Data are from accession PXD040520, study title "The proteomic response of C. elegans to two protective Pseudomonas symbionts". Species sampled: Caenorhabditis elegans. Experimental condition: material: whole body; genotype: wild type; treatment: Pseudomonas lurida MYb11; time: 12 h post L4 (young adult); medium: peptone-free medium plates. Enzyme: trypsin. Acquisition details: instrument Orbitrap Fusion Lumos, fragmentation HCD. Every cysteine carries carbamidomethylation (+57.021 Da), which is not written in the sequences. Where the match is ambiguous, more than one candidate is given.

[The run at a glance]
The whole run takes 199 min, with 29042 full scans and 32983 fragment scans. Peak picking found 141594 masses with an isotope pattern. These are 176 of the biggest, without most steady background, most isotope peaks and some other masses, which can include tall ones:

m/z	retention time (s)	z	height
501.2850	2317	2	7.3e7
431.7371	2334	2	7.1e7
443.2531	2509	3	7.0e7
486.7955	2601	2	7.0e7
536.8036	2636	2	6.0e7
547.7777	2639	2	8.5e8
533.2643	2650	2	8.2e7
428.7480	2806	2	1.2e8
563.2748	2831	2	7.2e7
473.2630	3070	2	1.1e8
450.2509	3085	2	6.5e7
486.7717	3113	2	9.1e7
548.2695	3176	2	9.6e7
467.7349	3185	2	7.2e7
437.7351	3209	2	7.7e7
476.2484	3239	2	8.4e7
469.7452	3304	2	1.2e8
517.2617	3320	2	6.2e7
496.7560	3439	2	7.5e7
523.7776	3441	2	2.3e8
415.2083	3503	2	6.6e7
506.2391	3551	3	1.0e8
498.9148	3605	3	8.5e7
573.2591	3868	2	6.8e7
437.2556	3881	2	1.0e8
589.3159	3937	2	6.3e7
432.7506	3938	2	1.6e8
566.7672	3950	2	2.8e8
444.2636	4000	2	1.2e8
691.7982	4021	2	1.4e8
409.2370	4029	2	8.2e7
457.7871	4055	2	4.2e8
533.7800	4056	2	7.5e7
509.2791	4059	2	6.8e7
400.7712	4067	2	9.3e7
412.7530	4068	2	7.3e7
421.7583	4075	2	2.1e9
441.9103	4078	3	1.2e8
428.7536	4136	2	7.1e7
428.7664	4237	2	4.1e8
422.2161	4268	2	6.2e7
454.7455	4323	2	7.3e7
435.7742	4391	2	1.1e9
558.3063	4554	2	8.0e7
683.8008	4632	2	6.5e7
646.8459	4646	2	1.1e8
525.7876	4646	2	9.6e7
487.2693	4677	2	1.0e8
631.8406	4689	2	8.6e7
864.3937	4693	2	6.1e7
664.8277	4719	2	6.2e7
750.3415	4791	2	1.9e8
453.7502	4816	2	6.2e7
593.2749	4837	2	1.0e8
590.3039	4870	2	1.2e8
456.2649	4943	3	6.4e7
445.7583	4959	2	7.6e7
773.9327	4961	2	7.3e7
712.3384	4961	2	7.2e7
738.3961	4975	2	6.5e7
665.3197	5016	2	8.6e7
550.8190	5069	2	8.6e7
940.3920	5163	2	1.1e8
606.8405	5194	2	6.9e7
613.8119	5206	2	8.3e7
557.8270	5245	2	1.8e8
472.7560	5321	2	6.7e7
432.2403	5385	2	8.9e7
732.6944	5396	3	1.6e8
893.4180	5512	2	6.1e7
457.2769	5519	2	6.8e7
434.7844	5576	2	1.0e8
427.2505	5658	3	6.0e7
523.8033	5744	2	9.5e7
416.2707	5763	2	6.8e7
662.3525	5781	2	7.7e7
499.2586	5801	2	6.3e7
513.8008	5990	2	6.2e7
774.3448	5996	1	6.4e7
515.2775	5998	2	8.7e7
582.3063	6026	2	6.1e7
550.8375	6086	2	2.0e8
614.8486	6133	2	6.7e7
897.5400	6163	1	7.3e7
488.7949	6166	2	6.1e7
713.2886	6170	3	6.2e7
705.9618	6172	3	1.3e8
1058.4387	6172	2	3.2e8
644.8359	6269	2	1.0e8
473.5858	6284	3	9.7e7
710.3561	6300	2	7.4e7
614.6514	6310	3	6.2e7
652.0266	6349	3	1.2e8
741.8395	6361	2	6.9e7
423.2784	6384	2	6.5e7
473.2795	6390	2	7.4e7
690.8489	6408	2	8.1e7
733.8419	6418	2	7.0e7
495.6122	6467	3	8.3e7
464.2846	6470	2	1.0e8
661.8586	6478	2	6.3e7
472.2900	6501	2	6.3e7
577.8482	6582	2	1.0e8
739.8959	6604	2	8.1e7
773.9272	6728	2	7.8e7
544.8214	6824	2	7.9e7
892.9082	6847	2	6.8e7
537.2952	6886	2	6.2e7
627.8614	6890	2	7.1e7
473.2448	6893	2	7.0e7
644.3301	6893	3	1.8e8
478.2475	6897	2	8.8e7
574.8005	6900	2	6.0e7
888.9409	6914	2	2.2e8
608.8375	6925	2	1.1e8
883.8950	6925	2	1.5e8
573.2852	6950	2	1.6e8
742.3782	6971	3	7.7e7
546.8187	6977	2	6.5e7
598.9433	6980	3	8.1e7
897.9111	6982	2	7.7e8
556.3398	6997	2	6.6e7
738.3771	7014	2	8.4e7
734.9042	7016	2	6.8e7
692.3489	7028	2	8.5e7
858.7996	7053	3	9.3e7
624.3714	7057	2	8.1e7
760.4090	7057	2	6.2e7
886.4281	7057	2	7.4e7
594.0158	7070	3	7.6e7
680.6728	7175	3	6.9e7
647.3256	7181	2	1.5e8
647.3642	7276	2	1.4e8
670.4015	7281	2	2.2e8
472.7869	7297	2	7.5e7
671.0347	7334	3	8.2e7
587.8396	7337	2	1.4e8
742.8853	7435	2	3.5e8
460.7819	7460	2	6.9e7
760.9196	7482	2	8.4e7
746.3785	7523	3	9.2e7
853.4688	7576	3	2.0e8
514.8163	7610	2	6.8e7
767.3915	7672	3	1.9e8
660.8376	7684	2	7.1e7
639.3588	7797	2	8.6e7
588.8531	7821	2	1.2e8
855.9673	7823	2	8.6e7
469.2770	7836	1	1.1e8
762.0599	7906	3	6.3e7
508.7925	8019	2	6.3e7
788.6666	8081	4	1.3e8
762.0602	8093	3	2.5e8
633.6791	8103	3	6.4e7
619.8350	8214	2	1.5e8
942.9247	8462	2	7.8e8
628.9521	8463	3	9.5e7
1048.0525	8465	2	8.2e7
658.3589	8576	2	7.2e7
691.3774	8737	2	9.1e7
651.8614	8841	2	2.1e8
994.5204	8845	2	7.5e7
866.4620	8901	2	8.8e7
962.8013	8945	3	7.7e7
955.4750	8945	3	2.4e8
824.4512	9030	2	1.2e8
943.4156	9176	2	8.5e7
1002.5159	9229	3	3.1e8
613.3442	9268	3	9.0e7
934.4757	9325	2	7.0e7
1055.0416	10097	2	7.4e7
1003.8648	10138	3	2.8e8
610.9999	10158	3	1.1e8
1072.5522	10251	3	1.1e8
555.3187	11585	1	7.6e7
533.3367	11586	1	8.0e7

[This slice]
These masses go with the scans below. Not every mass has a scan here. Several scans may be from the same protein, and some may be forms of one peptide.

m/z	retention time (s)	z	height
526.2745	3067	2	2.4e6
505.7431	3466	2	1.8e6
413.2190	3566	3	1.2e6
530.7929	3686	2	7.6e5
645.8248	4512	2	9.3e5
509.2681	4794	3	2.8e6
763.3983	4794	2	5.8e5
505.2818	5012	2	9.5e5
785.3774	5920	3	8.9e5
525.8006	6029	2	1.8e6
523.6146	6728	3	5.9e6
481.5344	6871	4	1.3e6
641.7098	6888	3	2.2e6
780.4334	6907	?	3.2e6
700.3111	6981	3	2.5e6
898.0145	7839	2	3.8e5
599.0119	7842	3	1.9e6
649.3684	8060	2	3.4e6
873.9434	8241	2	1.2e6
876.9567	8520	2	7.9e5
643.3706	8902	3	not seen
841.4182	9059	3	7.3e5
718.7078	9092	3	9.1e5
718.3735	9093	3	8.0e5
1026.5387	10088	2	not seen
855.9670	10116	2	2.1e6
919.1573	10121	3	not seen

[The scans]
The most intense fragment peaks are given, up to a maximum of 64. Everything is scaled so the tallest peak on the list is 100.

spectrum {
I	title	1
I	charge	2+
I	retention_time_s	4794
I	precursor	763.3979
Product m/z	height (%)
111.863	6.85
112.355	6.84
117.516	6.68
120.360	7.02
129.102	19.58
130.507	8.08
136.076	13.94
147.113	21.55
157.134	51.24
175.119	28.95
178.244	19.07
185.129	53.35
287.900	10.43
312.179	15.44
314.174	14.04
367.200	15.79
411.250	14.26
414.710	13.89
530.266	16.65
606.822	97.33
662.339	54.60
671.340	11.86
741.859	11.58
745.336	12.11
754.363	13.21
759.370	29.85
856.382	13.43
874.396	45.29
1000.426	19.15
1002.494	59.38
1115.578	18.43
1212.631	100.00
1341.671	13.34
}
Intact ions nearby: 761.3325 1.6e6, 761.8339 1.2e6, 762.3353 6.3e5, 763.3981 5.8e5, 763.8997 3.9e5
Suggested sequence: ALEPLKDTQYGYK
ID confidence: 99%
Fragment ions: [(147.113, "y1+"), (367.200, "y3+"), (530.266, "y4+"), (759.370, "y6+"), (874.396, "y7+"), (1002.494, "y8+"), (1115.578, "y9+"), (1212.631, "y10+"), (606.822, "y10++"), (1341.671, "y11+"), (671.340, "y11++"), (185.129, "b2+"), (314.174, "b3+"), (129.102, "y1-H2O+"), (856.382, "y7-H2O+"), (662.339, "y11-H2O++"), (157.134, "a2+"), (136.076, "Y immonium")]

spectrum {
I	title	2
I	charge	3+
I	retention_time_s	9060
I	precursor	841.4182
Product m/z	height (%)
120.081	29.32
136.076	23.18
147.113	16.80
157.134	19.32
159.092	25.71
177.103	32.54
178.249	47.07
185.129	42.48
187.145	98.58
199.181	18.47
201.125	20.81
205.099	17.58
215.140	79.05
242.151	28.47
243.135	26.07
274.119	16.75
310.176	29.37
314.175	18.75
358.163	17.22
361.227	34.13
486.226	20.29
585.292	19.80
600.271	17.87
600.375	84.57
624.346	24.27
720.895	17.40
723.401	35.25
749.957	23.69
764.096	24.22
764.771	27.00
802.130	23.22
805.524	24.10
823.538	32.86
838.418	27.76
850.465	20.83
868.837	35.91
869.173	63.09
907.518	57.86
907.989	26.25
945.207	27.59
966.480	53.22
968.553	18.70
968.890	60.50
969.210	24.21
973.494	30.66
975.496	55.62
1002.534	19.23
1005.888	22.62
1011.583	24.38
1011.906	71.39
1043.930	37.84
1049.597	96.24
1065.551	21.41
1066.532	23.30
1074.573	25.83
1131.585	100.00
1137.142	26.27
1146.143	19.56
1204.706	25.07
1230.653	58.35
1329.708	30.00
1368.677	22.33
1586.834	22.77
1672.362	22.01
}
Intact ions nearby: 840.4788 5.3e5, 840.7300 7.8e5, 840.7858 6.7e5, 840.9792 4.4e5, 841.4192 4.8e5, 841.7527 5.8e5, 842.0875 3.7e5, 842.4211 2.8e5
Suggested sequence: IAGFGMMDLEQVVGVHDVSNIYK
ID confidence: 99%
Fragment ions: [(147.113, "y1+"), (310.176, "y2+"), (624.346, "y5+"), (723.401, "y6+"), (838.418, "y7+"), (975.496, "y8+"), (1074.573, "y9+"), (1131.585, "y10+"), (1230.653, "y11+"), (1329.708, "y12+"), (1586.834, "y14+"), (850.465, "y15++"), (973.494, "y17++"), (185.129, "b2+"), (242.151, "b3+"), (157.134, "a2+"), (358.163, "DLE internal"), (120.081, "F immonium"), (136.076, "Y immonium")]

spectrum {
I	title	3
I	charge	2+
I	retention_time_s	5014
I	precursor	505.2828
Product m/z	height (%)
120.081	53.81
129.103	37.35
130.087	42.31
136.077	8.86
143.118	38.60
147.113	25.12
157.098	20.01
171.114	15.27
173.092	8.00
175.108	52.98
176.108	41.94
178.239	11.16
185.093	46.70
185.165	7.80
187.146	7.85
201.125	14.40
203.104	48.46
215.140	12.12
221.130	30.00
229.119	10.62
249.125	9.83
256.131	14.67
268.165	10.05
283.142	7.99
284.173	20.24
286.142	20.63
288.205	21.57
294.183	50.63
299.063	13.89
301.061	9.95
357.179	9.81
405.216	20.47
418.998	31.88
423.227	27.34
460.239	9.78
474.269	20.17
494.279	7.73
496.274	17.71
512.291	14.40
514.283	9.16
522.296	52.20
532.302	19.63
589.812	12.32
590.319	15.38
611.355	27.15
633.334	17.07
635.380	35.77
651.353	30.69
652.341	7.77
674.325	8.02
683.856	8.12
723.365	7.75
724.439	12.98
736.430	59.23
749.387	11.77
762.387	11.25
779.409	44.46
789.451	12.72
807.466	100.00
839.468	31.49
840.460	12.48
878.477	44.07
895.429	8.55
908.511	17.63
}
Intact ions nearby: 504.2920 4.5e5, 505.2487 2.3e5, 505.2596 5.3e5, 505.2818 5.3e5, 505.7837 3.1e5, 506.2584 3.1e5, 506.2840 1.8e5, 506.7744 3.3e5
Suggested sequence: TTATIVEFK
ID confidence: 99%
Fragment ions: [(147.113, "y1+"), (294.183, "y2+"), (423.227, "y3+"), (522.296, "y4+"), (635.380, "y5+"), (736.430, "y6+"), (807.466, "y7+"), (908.511, "y8+"), (203.104, "b2+"), (129.103, "y1-H2O+"), (130.087, "y1-NH3+"), (405.216, "y3-H2O+"), (789.451, "y7-H2O+"), (185.093, "b2-H2O+"), (256.131, "b3-H2O+"), (357.179, "b4-H2O+"), (175.108, "a2+"), (173.092, "TA internal"), (187.146, "TI-CO internal"), (201.125, "VE-CO internal"), (215.140, "TI internal"), (229.119, "VE internal"), (120.081, "F immonium")]

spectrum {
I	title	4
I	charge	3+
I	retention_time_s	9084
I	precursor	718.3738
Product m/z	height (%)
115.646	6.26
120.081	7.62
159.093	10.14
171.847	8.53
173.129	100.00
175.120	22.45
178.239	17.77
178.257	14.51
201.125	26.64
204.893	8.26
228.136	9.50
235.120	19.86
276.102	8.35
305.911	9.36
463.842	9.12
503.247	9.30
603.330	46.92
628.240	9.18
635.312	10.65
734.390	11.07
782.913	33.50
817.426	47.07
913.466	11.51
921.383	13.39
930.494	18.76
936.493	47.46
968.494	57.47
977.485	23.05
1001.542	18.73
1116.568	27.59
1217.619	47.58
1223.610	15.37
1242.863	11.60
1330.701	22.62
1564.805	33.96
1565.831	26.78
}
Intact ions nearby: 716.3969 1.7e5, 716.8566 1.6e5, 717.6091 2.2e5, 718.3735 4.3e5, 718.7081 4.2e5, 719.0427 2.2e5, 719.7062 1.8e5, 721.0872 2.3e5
Suggested sequence: TVQM(+15.99)IPHLTDAIVDWIER
ID confidence: 99%
Fragment ions: [(175.120, "y1+"), (603.330, "y4+"), (817.426, "y6+"), (930.494, "y7+"), (1001.542, "y8+"), (1116.568, "y9+"), (1217.619, "y10+"), (1330.701, "y11+"), (734.390, "y12++"), (1564.805, "y13+"), (782.913, "y13++"), (201.125, "b2+"), (936.493, "b8+"), (1223.610, "b11+"), (913.466, "y7-NH3+"), (968.494, "y16-NH3++"), (173.129, "a2+"), (228.136, "VQ internal"), (235.120, "PH internal"), (276.102, "QM(+15.99) internal"), (635.312, "PHLTDA internal"), (159.093, "W immonium")]

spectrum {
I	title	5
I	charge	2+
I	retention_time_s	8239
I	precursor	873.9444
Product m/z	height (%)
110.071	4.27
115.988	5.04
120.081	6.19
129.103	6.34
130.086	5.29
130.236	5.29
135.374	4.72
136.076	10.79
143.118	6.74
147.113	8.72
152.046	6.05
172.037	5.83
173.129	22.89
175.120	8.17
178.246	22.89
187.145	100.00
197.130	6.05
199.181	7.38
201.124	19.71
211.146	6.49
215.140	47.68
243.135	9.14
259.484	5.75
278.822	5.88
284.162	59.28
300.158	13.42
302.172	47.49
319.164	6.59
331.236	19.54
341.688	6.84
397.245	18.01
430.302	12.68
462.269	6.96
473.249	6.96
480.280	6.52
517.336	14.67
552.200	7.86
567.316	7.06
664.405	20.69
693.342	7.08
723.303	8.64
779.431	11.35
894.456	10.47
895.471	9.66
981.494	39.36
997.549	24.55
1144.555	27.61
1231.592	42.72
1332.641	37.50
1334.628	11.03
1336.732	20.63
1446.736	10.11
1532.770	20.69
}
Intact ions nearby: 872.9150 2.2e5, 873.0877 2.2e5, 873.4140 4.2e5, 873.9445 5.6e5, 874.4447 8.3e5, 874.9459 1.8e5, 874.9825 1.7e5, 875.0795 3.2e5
Suggested sequence: TISLTSYSDDFSVALK
ID confidence: 99%
Fragment ions: [(147.113, "y1+"), (331.236, "y3+"), (430.302, "y4+"), (517.336, "y5+"), (664.405, "y6+"), (779.431, "y7+"), (894.456, "y8+"), (981.494, "y9+"), (1144.555, "y10+"), (1231.592, "y11+"), (1332.641, "y12+"), (1532.770, "y14+"), (215.140, "b2+"), (302.172, "b3+"), (129.103, "y1-H2O+"), (130.086, "y1-NH3+"), (197.130, "b2-H2O+"), (284.162, "b3-H2O+"), (397.245, "b4-H2O+"), (187.145, "a2+"), (173.129, "IS-CO internal"), (201.124, "IS internal"), (120.081, "F immonium"), (136.076, "Y immonium")]

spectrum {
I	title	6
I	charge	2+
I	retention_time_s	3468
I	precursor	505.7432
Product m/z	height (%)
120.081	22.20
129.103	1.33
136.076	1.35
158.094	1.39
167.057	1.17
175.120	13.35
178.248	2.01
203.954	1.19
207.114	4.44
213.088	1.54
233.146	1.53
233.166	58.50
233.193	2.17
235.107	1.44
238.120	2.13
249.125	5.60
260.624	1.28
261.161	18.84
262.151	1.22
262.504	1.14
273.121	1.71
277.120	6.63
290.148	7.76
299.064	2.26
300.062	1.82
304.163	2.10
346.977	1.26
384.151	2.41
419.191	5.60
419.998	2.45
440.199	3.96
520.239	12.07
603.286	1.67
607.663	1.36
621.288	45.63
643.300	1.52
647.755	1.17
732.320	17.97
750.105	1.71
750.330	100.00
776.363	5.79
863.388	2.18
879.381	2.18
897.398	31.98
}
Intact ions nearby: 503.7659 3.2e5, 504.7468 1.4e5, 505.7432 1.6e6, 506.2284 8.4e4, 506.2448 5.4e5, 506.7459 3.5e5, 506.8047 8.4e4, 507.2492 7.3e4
Suggested sequence: LFETTEDR
ID confidence: 99%
Fragment ions: [(175.120, "y1+"), (290.148, "y2+"), (419.191, "y3+"), (520.239, "y4+"), (260.624, "y4++"), (621.288, "y5+"), (750.330, "y6+"), (897.398, "y7+"), (261.161, "b2+"), (158.094, "y1-NH3+"), (273.121, "y2-NH3+"), (732.320, "y6-H2O+"), (879.381, "y7-H2O+"), (440.199, "y7-H2O++"), (233.166, "a2+"), (249.125, "FE-CO internal"), (277.120, "FE internal"), (120.081, "F immonium")]

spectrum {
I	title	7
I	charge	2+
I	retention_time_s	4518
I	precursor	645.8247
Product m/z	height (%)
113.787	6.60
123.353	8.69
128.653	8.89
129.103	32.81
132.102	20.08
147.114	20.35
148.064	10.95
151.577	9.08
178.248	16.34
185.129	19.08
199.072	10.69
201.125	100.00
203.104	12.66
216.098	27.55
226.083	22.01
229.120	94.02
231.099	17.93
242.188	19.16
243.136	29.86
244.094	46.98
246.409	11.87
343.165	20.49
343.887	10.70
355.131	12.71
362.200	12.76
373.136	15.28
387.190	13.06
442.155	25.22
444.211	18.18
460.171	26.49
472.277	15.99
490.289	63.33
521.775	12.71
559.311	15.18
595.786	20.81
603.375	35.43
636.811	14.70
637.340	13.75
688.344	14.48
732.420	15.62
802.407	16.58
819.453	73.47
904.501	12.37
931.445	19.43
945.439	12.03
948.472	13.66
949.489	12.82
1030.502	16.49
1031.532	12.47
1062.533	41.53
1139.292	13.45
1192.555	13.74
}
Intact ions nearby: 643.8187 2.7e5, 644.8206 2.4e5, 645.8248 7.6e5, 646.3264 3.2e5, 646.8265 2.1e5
Suggested sequence: VENESEIKTEL
ID confidence: 99%
Fragment ions: [(132.102, "y1+"), (490.289, "y4+"), (603.375, "y5+"), (732.420, "y6+"), (819.453, "y7+"), (948.472, "y8+"), (1062.533, "y9+"), (229.120, "b2+"), (343.165, "b3+"), (1030.502, "b9+"), (243.136, "y2-H2O+"), (472.277, "y4-H2O+"), (802.407, "y7-NH3+"), (201.125, "a2+"), (636.811, "parent-H2O++"), (203.104, "TE-CO internal"), (216.098, "EN-CO internal"), (226.083, "EN-H2O internal"), (231.099, "TE internal"), (242.188, "IK internal"), (244.094, "EN internal"), (373.136, "ENE internal"), (460.171, "ENES internal")]

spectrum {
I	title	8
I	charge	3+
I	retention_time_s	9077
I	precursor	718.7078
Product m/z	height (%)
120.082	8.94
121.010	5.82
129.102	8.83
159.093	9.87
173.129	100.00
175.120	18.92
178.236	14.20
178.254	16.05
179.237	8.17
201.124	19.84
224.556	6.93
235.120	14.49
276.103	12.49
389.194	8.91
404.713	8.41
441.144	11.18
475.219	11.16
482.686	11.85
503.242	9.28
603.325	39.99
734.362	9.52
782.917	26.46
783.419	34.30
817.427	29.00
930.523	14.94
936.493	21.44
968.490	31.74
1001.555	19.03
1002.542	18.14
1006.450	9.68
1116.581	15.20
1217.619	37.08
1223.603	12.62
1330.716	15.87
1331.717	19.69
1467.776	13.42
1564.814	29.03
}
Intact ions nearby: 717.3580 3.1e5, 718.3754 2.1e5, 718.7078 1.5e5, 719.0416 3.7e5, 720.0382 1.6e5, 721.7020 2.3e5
Suggested sequence: TVQM(+15.99)IPHLTDAIVDWIER selected as M+1
ID confidence: 99%
Fragment ions: [(175.120, "y1+"), (603.325, "y4+"), (817.427, "y6+"), (930.523, "y7+"), (1001.555, "y8+"), (1116.581, "y9+"), (1217.619, "y10+"), (1330.716, "y11+"), (1467.776, "y12+"), (1564.814, "y13+"), (782.917, "y13++"), (201.124, "b2+"), (936.493, "b8+"), (1223.603, "b11+"), (968.490, "y16-NH3++"), (173.129, "a2+"), (235.120, "PH internal"), (276.103, "QM(+15.99) internal"), (159.093, "W immonium"), (783.419, "y13++ iso1"), (1331.717, "y11+ iso1")]

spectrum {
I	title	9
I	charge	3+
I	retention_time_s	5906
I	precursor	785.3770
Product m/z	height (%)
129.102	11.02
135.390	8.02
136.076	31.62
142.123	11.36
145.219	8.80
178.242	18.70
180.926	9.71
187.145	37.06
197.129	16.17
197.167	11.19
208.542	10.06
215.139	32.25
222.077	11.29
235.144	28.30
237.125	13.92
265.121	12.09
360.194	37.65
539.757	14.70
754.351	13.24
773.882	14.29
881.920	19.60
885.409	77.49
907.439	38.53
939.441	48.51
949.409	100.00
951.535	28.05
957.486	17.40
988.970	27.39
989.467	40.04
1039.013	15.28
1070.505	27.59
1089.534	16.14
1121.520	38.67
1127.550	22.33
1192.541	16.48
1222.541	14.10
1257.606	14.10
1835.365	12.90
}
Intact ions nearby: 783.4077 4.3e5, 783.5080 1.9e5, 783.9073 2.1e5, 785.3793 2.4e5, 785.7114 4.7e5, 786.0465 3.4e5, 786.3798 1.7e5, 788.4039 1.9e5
Suggested sequence: ITYVDSELLENKPGM(+15.99)EEQSR
ID confidence: 90%
Fragment ions: [(949.409, "y8+"), (773.882, "y13++"), (881.920, "y15++"), (939.441, "y16++"), (988.970, "y17++"), (1070.505, "y18++"), (215.139, "b2+"), (885.409, "y8-CH4SO+"), (1127.550, "y10-CH4SO+"), (907.439, "y16-CH4SO++"), (197.129, "b2-H2O+"), (360.194, "b3-H2O+"), (187.145, "a2+"), (237.125, "TY-CO internal"), (265.121, "TY internal"), (136.076, "Y immonium"), (989.467, "y17++ iso1")]

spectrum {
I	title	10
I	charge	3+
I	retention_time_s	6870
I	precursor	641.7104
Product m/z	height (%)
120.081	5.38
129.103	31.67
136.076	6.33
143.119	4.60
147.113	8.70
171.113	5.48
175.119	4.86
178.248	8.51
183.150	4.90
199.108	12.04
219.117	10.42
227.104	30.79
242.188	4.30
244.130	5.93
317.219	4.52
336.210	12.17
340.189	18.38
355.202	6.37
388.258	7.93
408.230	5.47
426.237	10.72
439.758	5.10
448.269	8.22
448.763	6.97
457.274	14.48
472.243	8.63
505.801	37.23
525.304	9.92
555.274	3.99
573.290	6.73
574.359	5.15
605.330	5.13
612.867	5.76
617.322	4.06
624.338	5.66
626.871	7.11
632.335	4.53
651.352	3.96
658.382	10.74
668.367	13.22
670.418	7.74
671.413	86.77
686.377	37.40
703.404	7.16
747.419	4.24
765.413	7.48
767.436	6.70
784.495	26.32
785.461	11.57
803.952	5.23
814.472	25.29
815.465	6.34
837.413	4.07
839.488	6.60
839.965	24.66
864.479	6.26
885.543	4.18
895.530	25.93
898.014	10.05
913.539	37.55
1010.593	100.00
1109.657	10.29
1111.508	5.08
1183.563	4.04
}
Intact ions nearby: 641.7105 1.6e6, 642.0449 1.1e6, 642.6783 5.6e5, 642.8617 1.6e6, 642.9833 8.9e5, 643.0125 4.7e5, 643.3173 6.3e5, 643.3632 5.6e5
Suggested sequence: KDLDTIKVPELPSVAAVK
ID confidence: 99%
Fragment ions: [(147.113, "y1+"), (317.219, "y3+"), (388.258, "y4+"), (574.359, "y6+"), (671.413, "y7+"), (336.210, "y7++"), (784.495, "y8+"), (1109.657, "y11+"), (898.014, "y17++"), (244.130, "b2+"), (472.243, "b4+"), (573.290, "b5+"), (686.377, "b6+"), (814.472, "b7+"), (913.539, "b8+"), (457.274, "b8++"), (1010.593, "b9+"), (505.801, "b9++"), (626.871, "b11++"), (803.952, "b15++"), (839.488, "b16++"), (129.103, "y1-H2O+"), (227.104, "b2-NH3+"), (340.189, "b3-NH3+"), (555.274, "b5-H2O+"), (668.367, "b6-H2O+"), (895.530, "b8-H2O+"), (448.269, "b8-H2O++"), (448.763, "b8-NH3++"), (658.382, "a6+"), (885.543, "a8+"), (143.119, "VA-CO internal"), (171.113, "VA internal"), (242.188, "IK internal"), (355.202, "PSVA internal"), (426.237, "PSVAA internal"), (525.304, "PSVAAV internal")]

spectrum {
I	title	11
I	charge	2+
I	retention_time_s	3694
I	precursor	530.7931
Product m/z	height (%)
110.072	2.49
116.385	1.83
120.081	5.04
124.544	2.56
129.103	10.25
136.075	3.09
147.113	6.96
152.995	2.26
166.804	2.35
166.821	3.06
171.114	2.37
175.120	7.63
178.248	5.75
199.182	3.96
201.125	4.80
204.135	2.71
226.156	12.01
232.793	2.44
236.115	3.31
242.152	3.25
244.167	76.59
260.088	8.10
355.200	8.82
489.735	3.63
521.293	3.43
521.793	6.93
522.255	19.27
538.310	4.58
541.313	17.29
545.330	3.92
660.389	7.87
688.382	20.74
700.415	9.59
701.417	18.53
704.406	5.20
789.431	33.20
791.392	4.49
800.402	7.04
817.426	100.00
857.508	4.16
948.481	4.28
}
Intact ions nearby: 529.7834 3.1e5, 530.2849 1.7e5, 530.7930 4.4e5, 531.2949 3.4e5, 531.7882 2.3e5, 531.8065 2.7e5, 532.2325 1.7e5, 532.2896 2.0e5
Suggested sequence: RAEALFEPK
ID confidence: 99%
Fragment ions: [(147.113, "y1+"), (244.167, "y2+"), (704.406, "y6+"), (541.313, "b5+"), (688.382, "b6+"), (817.426, "b7+"), (129.103, "y1-H2O+"), (226.156, "y2-H2O+"), (355.200, "y3-H2O+"), (800.402, "b7-NH3+"), (660.389, "a6+"), (789.431, "a7+"), (521.793, "parent-H2O++"), (120.081, "F immonium")]

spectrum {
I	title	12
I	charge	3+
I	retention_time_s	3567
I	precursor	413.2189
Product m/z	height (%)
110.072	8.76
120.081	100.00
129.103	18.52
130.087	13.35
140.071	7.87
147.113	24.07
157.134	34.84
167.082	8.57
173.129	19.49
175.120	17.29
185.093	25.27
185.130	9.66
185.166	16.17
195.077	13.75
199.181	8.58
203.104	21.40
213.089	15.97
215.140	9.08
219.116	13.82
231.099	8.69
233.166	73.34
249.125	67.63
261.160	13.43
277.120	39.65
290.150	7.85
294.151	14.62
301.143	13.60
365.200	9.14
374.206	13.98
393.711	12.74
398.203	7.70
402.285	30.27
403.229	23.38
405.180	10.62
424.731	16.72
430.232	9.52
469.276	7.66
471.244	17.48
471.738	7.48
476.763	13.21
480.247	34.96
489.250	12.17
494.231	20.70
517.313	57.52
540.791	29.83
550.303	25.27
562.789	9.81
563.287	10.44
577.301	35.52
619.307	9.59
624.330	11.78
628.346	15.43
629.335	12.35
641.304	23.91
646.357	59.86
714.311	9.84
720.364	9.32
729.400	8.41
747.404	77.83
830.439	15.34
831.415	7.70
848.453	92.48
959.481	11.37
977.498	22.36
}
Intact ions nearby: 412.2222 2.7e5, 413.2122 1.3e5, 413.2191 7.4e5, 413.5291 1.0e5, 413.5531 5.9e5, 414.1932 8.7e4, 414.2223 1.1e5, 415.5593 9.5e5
Compared with scan 6, the neutral mass is about 227.16 Da heavier. The peaks in common include that scan's b2+. Shifted by that mass, divided by the ion's charge: scan 6's y1+ to 402.285 (y3+ here), y2+ to 517.313 (y4+ here), y3+ to 646.357 (y5+ here), y4+ to 747.404 (y6+ here), y4++ to 374.206 (y6++ here).
Suggested sequence: LFETTEDRVK
ID confidence: 99%
Fragment ions: [(147.113, "y1+"), (402.285, "y3+"), (517.313, "y4+"), (646.357, "y5+"), (747.404, "y6+"), (374.206, "y6++"), (848.453, "y7+"), (424.731, "y7++"), (977.498, "y8+"), (489.250, "y8++"), (562.789, "y9++"), (261.160, "b2+"), (129.103, "y1-H2O+"), (130.087, "y1-NH3+"), (628.346, "y5-H2O+"), (629.335, "y5-NH3+"), (729.400, "y6-H2O+"), (365.200, "y6-H2O++"), (830.439, "y7-H2O+"), (959.481, "y8-H2O+"), (480.247, "y8-H2O++"), (233.166, "a2+"), (185.093, "TT-H2O internal"), (203.104, "TT internal"), (213.089, "ET-H2O internal"), (231.099, "ET internal"), (249.125, "FE-CO internal"), (277.120, "FE internal"), (120.081, "F immonium"), (563.287, "y9++ iso1")]

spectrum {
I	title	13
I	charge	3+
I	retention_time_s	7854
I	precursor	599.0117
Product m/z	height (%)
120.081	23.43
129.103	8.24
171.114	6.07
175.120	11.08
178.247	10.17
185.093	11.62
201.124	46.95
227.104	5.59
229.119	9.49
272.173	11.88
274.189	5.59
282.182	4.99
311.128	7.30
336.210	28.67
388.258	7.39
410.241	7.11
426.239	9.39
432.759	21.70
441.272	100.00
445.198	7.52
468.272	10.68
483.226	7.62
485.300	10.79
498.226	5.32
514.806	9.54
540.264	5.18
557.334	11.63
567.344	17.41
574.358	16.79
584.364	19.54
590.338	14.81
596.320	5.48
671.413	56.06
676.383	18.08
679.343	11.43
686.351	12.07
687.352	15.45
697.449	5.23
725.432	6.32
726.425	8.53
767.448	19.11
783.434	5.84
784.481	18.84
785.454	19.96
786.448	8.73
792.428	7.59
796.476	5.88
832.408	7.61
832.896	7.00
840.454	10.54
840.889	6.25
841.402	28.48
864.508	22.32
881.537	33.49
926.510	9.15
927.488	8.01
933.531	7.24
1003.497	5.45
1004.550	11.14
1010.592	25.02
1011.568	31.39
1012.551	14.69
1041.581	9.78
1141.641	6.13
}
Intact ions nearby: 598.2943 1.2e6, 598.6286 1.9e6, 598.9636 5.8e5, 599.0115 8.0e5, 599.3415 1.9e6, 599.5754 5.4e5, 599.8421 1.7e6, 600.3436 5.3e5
Against scan 10, the neutral mass is about 128.10 Da lighter. Recurring here: scan 10's y4+, y6+, y7+ and y7++. Moved by the same mass: that scan's b5+ to 445.198 (b4+ here), b8+ to 785.454 (b7+ here).
Suggested sequence: DLDTIKVPELPSVAAVK
ID confidence: 90%
Fragment ions: [(388.258, "y4+"), (574.358, "y6+"), (671.413, "y7+"), (336.210, "y7++"), (1010.592, "y10+"), (229.119, "b2+"), (445.198, "b4+"), (785.454, "b7+"), (129.103, "y1-H2O+"), (557.334, "y6-NH3+"), (540.264, "b5-H2O+"), (201.124, "a2+"), (426.239, "PSVAA internal")]

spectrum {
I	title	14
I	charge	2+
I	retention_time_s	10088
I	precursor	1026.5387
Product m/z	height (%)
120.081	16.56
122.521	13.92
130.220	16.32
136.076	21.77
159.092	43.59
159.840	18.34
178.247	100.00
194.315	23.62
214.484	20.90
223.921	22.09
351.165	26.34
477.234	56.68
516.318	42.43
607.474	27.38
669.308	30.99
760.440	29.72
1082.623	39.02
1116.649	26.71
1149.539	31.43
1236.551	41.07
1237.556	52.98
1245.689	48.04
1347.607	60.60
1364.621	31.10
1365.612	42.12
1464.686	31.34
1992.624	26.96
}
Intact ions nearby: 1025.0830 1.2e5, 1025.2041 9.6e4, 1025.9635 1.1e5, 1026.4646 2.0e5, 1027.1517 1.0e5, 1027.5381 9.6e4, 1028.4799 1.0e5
Suggested sequence: LGGESYTVEALTAMILANAK
ID confidence: 60%
Lower-ranked matches: other (40%)
Fragment ions: [(516.318, "y5+"), (760.440, "y7+"), (1116.649, "y11+"), (1245.689, "y12+"), (136.076, "Y immonium")]

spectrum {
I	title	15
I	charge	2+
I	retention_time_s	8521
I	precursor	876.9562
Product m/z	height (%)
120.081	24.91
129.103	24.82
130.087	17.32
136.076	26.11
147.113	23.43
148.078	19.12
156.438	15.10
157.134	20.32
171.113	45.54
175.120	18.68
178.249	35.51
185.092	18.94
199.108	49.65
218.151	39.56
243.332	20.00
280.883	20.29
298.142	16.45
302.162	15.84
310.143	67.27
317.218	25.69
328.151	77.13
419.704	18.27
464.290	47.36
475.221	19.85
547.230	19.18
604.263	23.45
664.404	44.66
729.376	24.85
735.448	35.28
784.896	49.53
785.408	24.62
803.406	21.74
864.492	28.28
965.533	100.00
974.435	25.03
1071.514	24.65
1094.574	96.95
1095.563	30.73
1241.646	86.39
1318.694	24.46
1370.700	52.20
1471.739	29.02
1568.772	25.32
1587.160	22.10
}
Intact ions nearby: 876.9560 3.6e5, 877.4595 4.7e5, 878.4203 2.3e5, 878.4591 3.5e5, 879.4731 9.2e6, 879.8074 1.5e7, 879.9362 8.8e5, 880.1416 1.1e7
Suggested sequence: ALPTEFETEASLFVAK
ID confidence: 99%
Fragment ions: [(147.113, "y1+"), (218.151, "y2+"), (317.218, "y3+"), (464.290, "y4+"), (664.404, "y6+"), (735.448, "y7+"), (864.492, "y8+"), (965.533, "y9+"), (1094.574, "y10+"), (1241.646, "y11+"), (1370.700, "y12+"), (1471.739, "y13+"), (1568.772, "y14+"), (784.896, "y14++"), (129.103, "y1-H2O+"), (130.087, "y1-NH3+"), (1071.514, "b10-H2O+"), (157.134, "a2+"), (171.113, "VA internal"), (199.108, "PT internal"), (310.143, "PTE-H2O internal"), (328.151, "PTE internal"), (475.221, "PTEF internal"), (604.263, "PTEFE internal"), (120.081, "F immonium")]

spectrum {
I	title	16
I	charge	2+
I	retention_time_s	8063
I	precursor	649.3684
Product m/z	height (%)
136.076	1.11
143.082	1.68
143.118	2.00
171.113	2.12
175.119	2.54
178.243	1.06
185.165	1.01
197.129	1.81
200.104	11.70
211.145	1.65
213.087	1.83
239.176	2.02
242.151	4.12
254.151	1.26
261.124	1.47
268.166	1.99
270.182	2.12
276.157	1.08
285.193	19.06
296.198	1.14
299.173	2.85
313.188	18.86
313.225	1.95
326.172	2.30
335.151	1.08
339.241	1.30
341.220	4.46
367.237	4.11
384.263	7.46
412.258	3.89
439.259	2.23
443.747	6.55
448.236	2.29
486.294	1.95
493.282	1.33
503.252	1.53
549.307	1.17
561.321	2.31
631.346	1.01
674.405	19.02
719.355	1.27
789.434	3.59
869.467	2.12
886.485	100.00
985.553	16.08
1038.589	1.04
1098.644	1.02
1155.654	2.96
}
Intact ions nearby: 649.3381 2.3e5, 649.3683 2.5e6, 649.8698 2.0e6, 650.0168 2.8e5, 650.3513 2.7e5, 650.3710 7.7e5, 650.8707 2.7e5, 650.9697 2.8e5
Suggested sequence: AAGLVPDLLICR
ID confidence: 99%
Fragment ions: [(175.119, "y1+"), (335.151, "y2+"), (448.236, "y3+"), (561.321, "y4+"), (674.405, "y5+"), (789.434, "y6+"), (886.485, "y7+"), (443.747, "y7++"), (985.553, "y8+"), (493.282, "y8++"), (1098.644, "y9+"), (1155.654, "y10+"), (143.082, "b2+"), (200.104, "b3+"), (313.188, "b4+"), (412.258, "b5+"), (869.467, "y7-NH3+"), (285.193, "a4+"), (384.263, "a5+"), (143.118, "GL-CO internal"), (171.113, "GL internal"), (197.129, "VP internal"), (213.087, "PD internal"), (242.151, "AGL internal"), (270.182, "GLV internal"), (326.172, "PDL internal"), (341.220, "AGLV internal"), (367.237, "GLVP internal"), (439.259, "PDLL internal")]

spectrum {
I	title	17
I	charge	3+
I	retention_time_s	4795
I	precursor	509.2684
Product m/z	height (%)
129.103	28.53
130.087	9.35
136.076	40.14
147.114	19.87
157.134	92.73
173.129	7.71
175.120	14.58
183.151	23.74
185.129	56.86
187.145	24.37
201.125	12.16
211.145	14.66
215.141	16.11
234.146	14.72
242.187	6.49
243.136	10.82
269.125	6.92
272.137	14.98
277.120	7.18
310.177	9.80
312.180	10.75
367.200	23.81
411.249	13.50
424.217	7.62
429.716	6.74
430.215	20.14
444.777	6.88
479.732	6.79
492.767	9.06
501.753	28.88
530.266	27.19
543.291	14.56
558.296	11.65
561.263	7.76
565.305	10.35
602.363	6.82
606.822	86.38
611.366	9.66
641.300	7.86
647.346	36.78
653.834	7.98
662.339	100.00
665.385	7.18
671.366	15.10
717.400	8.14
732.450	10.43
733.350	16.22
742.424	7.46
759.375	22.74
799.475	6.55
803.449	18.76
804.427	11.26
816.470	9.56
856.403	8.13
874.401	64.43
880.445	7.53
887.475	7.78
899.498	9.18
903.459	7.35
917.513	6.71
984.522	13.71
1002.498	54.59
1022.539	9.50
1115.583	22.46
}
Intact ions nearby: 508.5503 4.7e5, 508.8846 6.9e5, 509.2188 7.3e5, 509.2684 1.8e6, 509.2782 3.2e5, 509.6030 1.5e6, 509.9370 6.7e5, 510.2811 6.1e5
Same neutral mass as scan 1, at another charge and at about the same time. Shared peaks include scan 1's y1+, y3+, y4+, y6+, y7+, y8+, y9+ and y10++.
Suggested sequence: ALEPLKDTQYGYK
ID confidence: 99%
Fragment ions: [(147.114, "y1+"), (310.177, "y2+"), (367.200, "y3+"), (530.266, "y4+"), (759.375, "y6+"), (874.401, "y7+"), (1002.498, "y8+"), (501.753, "y8++"), (1115.583, "y9+"), (558.296, "y9++"), (606.822, "y10++"), (185.129, "b2+"), (129.103, "y1-H2O+"), (130.087, "y1-NH3+"), (641.300, "y5-NH3+"), (662.339, "y11-H2O++"), (157.134, "a2+"), (183.151, "PL-CO internal"), (211.145, "PL internal"), (215.141, "LE-CO internal"), (242.187, "LK internal"), (243.136, "LE internal"), (136.076, "Y immonium")]

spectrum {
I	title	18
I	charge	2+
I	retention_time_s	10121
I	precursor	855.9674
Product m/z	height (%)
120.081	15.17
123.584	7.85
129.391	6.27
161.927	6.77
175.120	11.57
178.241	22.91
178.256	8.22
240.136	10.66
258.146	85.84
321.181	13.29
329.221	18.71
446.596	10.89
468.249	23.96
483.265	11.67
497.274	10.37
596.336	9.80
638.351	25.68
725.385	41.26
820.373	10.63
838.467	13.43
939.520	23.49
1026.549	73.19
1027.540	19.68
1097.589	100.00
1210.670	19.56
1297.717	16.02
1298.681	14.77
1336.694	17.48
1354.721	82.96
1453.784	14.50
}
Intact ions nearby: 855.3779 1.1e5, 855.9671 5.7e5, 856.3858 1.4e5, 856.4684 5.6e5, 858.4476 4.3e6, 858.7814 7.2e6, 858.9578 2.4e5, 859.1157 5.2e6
Suggested sequence: SGLVGSIASTISGLFSSK
ID confidence: 99%
Fragment ions: [(321.181, "y3+"), (468.249, "y4+"), (638.351, "y6+"), (725.385, "y7+"), (838.467, "y8+"), (939.520, "y9+"), (1026.549, "y10+"), (1097.589, "y11+"), (1210.670, "y12+"), (1297.717, "y13+"), (1354.721, "y14+"), (1453.784, "y15+"), (258.146, "b3+"), (1336.694, "y14-H2O+"), (240.136, "b3-H2O+"), (483.265, "b6-H2O+"), (596.336, "b7-H2O+"), (120.081, "F immonium")]

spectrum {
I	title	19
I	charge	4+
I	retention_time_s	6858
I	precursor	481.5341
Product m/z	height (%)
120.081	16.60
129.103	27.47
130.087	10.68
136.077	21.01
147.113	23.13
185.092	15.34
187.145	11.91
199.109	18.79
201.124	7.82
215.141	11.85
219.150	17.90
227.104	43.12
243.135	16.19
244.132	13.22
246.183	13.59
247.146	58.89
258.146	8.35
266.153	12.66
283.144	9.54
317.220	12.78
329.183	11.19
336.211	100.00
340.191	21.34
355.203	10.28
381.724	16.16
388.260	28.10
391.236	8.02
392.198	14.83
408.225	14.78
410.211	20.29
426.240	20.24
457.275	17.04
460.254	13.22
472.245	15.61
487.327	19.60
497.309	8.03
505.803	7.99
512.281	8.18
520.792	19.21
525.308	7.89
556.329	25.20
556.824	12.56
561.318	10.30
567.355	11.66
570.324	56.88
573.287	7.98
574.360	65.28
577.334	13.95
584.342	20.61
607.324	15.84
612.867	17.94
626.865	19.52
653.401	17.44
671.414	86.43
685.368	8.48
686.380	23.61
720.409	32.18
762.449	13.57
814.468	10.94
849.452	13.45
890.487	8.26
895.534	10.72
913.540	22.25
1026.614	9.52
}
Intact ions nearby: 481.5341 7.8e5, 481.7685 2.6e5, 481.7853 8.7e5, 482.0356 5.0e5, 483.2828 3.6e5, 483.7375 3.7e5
Same neutral mass as scan 10, at another charge and at about the same time. Recurring here: that scan's b9++, b11++, y1+, y3+, y4+, y6+, y7+ and y7++.
Suggested sequence: KDLDTIKVPELPSVAAVK
ID confidence: 99%
Fragment ions: [(147.113, "y1+"), (246.183, "y2+"), (317.220, "y3+"), (388.260, "y4+"), (487.327, "y5+"), (574.360, "y6+"), (671.414, "y7+"), (336.211, "y7++"), (244.132, "b2+"), (472.245, "b4+"), (573.287, "b5+"), (686.380, "b6+"), (814.468, "b7+"), (913.540, "b8+"), (457.275, "b8++"), (505.803, "b9++"), (570.324, "b10++"), (626.865, "b11++"), (129.103, "y1-H2O+"), (130.087, "y1-NH3+"), (653.401, "y7-H2O+"), (227.104, "b2-NH3+"), (340.191, "b3-NH3+"), (895.534, "b8-H2O+"), (561.318, "b10-H2O++"), (185.092, "PS internal"), (187.145, "TI-CO internal"), (215.141, "TI internal"), (243.135, "EL internal"), (258.146, "SVA internal"), (329.183, "SVAA internal"), (355.203, "PSVA internal"), (426.240, "PSVAA internal"), (525.308, "PSVAAV internal")]

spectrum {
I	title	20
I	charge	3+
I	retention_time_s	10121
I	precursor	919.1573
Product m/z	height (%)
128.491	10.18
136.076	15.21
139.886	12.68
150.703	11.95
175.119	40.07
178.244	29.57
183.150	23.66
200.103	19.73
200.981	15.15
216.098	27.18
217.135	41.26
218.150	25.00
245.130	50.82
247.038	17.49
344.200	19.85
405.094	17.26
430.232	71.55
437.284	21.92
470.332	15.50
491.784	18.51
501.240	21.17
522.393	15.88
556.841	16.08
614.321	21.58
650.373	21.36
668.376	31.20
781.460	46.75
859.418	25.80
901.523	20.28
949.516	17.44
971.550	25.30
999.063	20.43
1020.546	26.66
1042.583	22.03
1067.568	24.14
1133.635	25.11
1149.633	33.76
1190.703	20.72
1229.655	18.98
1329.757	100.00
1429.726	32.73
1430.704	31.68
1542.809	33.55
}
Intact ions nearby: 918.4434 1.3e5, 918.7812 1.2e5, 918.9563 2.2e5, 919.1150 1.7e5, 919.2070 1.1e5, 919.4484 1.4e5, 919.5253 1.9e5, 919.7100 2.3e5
Suggested sequence: AAQM(+15.99)AGLTVLQLINDGTAAALSHGIFR
ID confidence: 60%
Lower-ranked matches: other (40%)
Fragment ions: [(175.119, "y1+"), (971.550, "y9+"), (1042.583, "y10+"), (1429.726, "y14+"), (1542.809, "y15+")]

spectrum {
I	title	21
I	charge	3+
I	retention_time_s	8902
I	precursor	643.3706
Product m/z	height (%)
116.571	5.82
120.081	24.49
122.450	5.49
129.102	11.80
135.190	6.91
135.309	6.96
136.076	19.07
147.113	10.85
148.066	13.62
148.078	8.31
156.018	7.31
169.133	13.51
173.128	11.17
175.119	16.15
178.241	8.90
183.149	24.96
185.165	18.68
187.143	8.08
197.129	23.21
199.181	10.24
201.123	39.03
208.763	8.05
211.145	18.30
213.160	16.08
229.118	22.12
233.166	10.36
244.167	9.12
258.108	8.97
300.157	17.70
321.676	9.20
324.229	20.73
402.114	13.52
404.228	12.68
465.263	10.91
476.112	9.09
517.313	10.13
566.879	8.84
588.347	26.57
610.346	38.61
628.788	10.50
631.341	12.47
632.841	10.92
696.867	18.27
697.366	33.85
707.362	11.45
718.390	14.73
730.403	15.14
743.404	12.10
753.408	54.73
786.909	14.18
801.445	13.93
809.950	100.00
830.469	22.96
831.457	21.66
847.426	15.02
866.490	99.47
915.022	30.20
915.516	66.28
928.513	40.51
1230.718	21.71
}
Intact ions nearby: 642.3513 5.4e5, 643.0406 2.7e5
Suggested sequence: VPLLLQQQGVLEAITQR, carrying a sodium ion in place of a proton (+21.982 Da) at an undetermined site
ID confidence: 90%
Fragment ions: [(175.119, "y1+"), (404.228, "y3+"), (517.313, "y4+"), (588.347, "y5+"), (632.841, "y11++"), (696.867, "y12++"), (753.408, "y13++"), (809.950, "y14++"), (866.490, "y15++"), (915.022, "y16++"), (610.346, "y16+++"), (197.129, "b2+"), (801.445, "y14-NH3++"), (169.133, "a2+"), (324.229, "PLL internal")]

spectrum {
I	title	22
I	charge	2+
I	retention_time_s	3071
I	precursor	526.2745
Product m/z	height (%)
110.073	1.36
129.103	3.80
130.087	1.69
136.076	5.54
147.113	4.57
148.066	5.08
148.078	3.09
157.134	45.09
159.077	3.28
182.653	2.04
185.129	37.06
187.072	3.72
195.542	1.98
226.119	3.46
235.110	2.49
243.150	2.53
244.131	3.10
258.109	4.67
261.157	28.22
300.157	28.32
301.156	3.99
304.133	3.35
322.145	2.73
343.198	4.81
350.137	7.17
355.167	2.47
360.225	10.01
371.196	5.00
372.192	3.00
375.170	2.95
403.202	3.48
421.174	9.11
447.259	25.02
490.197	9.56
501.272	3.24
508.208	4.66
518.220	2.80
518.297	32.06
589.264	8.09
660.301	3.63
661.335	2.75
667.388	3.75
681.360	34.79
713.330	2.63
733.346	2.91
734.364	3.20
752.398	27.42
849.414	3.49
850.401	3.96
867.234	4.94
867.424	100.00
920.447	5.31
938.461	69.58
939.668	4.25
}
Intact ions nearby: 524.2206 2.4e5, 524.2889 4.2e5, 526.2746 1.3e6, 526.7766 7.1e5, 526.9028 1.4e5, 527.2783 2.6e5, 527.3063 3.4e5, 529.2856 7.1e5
Suggested sequence: IADAYASVNK
ID confidence: 99%
Fragment ions: [(147.113, "y1+"), (261.157, "y2+"), (360.225, "y3+"), (447.259, "y4+"), (518.297, "y5+"), (681.360, "y6+"), (752.398, "y7+"), (867.424, "y8+"), (938.461, "y9+"), (185.129, "b2+"), (300.157, "b3+"), (371.196, "b4+"), (129.103, "y1-H2O+"), (130.087, "y1-NH3+"), (244.131, "y2-NH3+"), (343.198, "y3-NH3+"), (501.272, "y5-NH3+"), (849.414, "y8-H2O+"), (850.401, "y8-NH3+"), (920.447, "y9-H2O+"), (157.134, "a2+"), (159.077, "AS internal"), (187.072, "AD internal"), (235.110, "AY internal"), (258.109, "ADA internal"), (350.137, "DAY internal"), (372.192, "ASVN internal"), (421.174, "ADAY internal"), (136.076, "Y immonium")]

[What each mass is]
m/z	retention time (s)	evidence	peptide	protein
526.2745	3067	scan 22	IADAYASVNK	ctps-1
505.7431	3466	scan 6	LFETTEDR	fat-2
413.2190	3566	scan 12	LFETTEDRVK	fat-2
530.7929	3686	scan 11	RAEALFEPK	Hypoxia up-regulated protein 1 (Q22758)
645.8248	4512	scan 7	VENESEIKTEL	Hypoxia up-regulated protein 1 (Q22758)
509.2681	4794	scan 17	ALEPLKDTQYGYK	fat-2
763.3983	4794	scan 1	ALEPLKDTQYGYK	fat-2
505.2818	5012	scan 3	TTATIVEFK	Hypoxia up-regulated protein 1 (Q22758)
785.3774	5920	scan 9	ITYVDSELLENKPGM(+15.99)EEQSR	ctps-1
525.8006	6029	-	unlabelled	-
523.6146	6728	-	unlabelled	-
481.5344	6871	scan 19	KDLDTIKVPELPSVAAVK	fat-2
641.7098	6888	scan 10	KDLDTIKVPELPSVAAVK	fat-2
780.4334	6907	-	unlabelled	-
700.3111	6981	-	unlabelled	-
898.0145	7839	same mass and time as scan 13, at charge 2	DLDTIKVPELPSVAAVK	fat-2
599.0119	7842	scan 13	DLDTIKVPELPSVAAVK	fat-2
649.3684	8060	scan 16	AAGLVPDLLICR	ctps-1
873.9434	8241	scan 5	TISLTSYSDDFSVALK	Hypoxia up-regulated protein 1 (Q22758)
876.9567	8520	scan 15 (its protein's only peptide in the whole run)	ALPTEFETEASLFVAK	Uncharacterized protein (Q22625) (rests on one peptide)
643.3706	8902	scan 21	VPLLLQQQGVLEAITQR plus a sodium ion in place of a proton (+21.982 Da), site not determined	ctps-1
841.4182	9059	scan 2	IAGFGMMDLEQVVGVHDVSNIYK	ctps-1
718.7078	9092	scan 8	TVQM(+15.99)IPHLTDAIVDWIER selected as M+1	ctps-1
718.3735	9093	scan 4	TVQM(+15.99)IPHLTDAIVDWIER	ctps-1
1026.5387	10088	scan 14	LGGESYTVEALTAMILANAK (uncertain)	Hypoxia up-regulated protein 1 (Q22758), if the peptide is right
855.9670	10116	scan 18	SGLVGSIASTISGLFSSK	Hypoxia up-regulated protein 1 (Q22758)
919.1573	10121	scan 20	AAQM(+15.99)AGLTVLQLINDGTAAALSHGIFR (uncertain)	Hypoxia up-regulated protein 1 (Q22758), if the peptide is right

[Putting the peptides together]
- Scans 1, 6, 10, 12, 13, 17 and 19: 5 peptides of Delta(12) fatty acid desaturase fat-2 (fat-2, G5EGA5). These scans cover residues 12-29, 195-204 and 320-332 of its 376 residues.
- Scans 2, 4, 8, 9, 16, 21 and 22: 6 peptides of CTP synthase (ctps-1, A0A8S4QD99). These scans cover residues 134-151, 230-241, 254-293, 339-348 and 363-382 of its 690 residues.
- Scans 3, 5, 7, 11 and 18: 5 peptides of Hypoxia up-regulated protein 1 (CELE_T24H7.2, Q22758). These scans cover residues 230-238, 473-488, 551-577 and 915-925 of its 925 residues. Scans 14 and 20 may belong here too.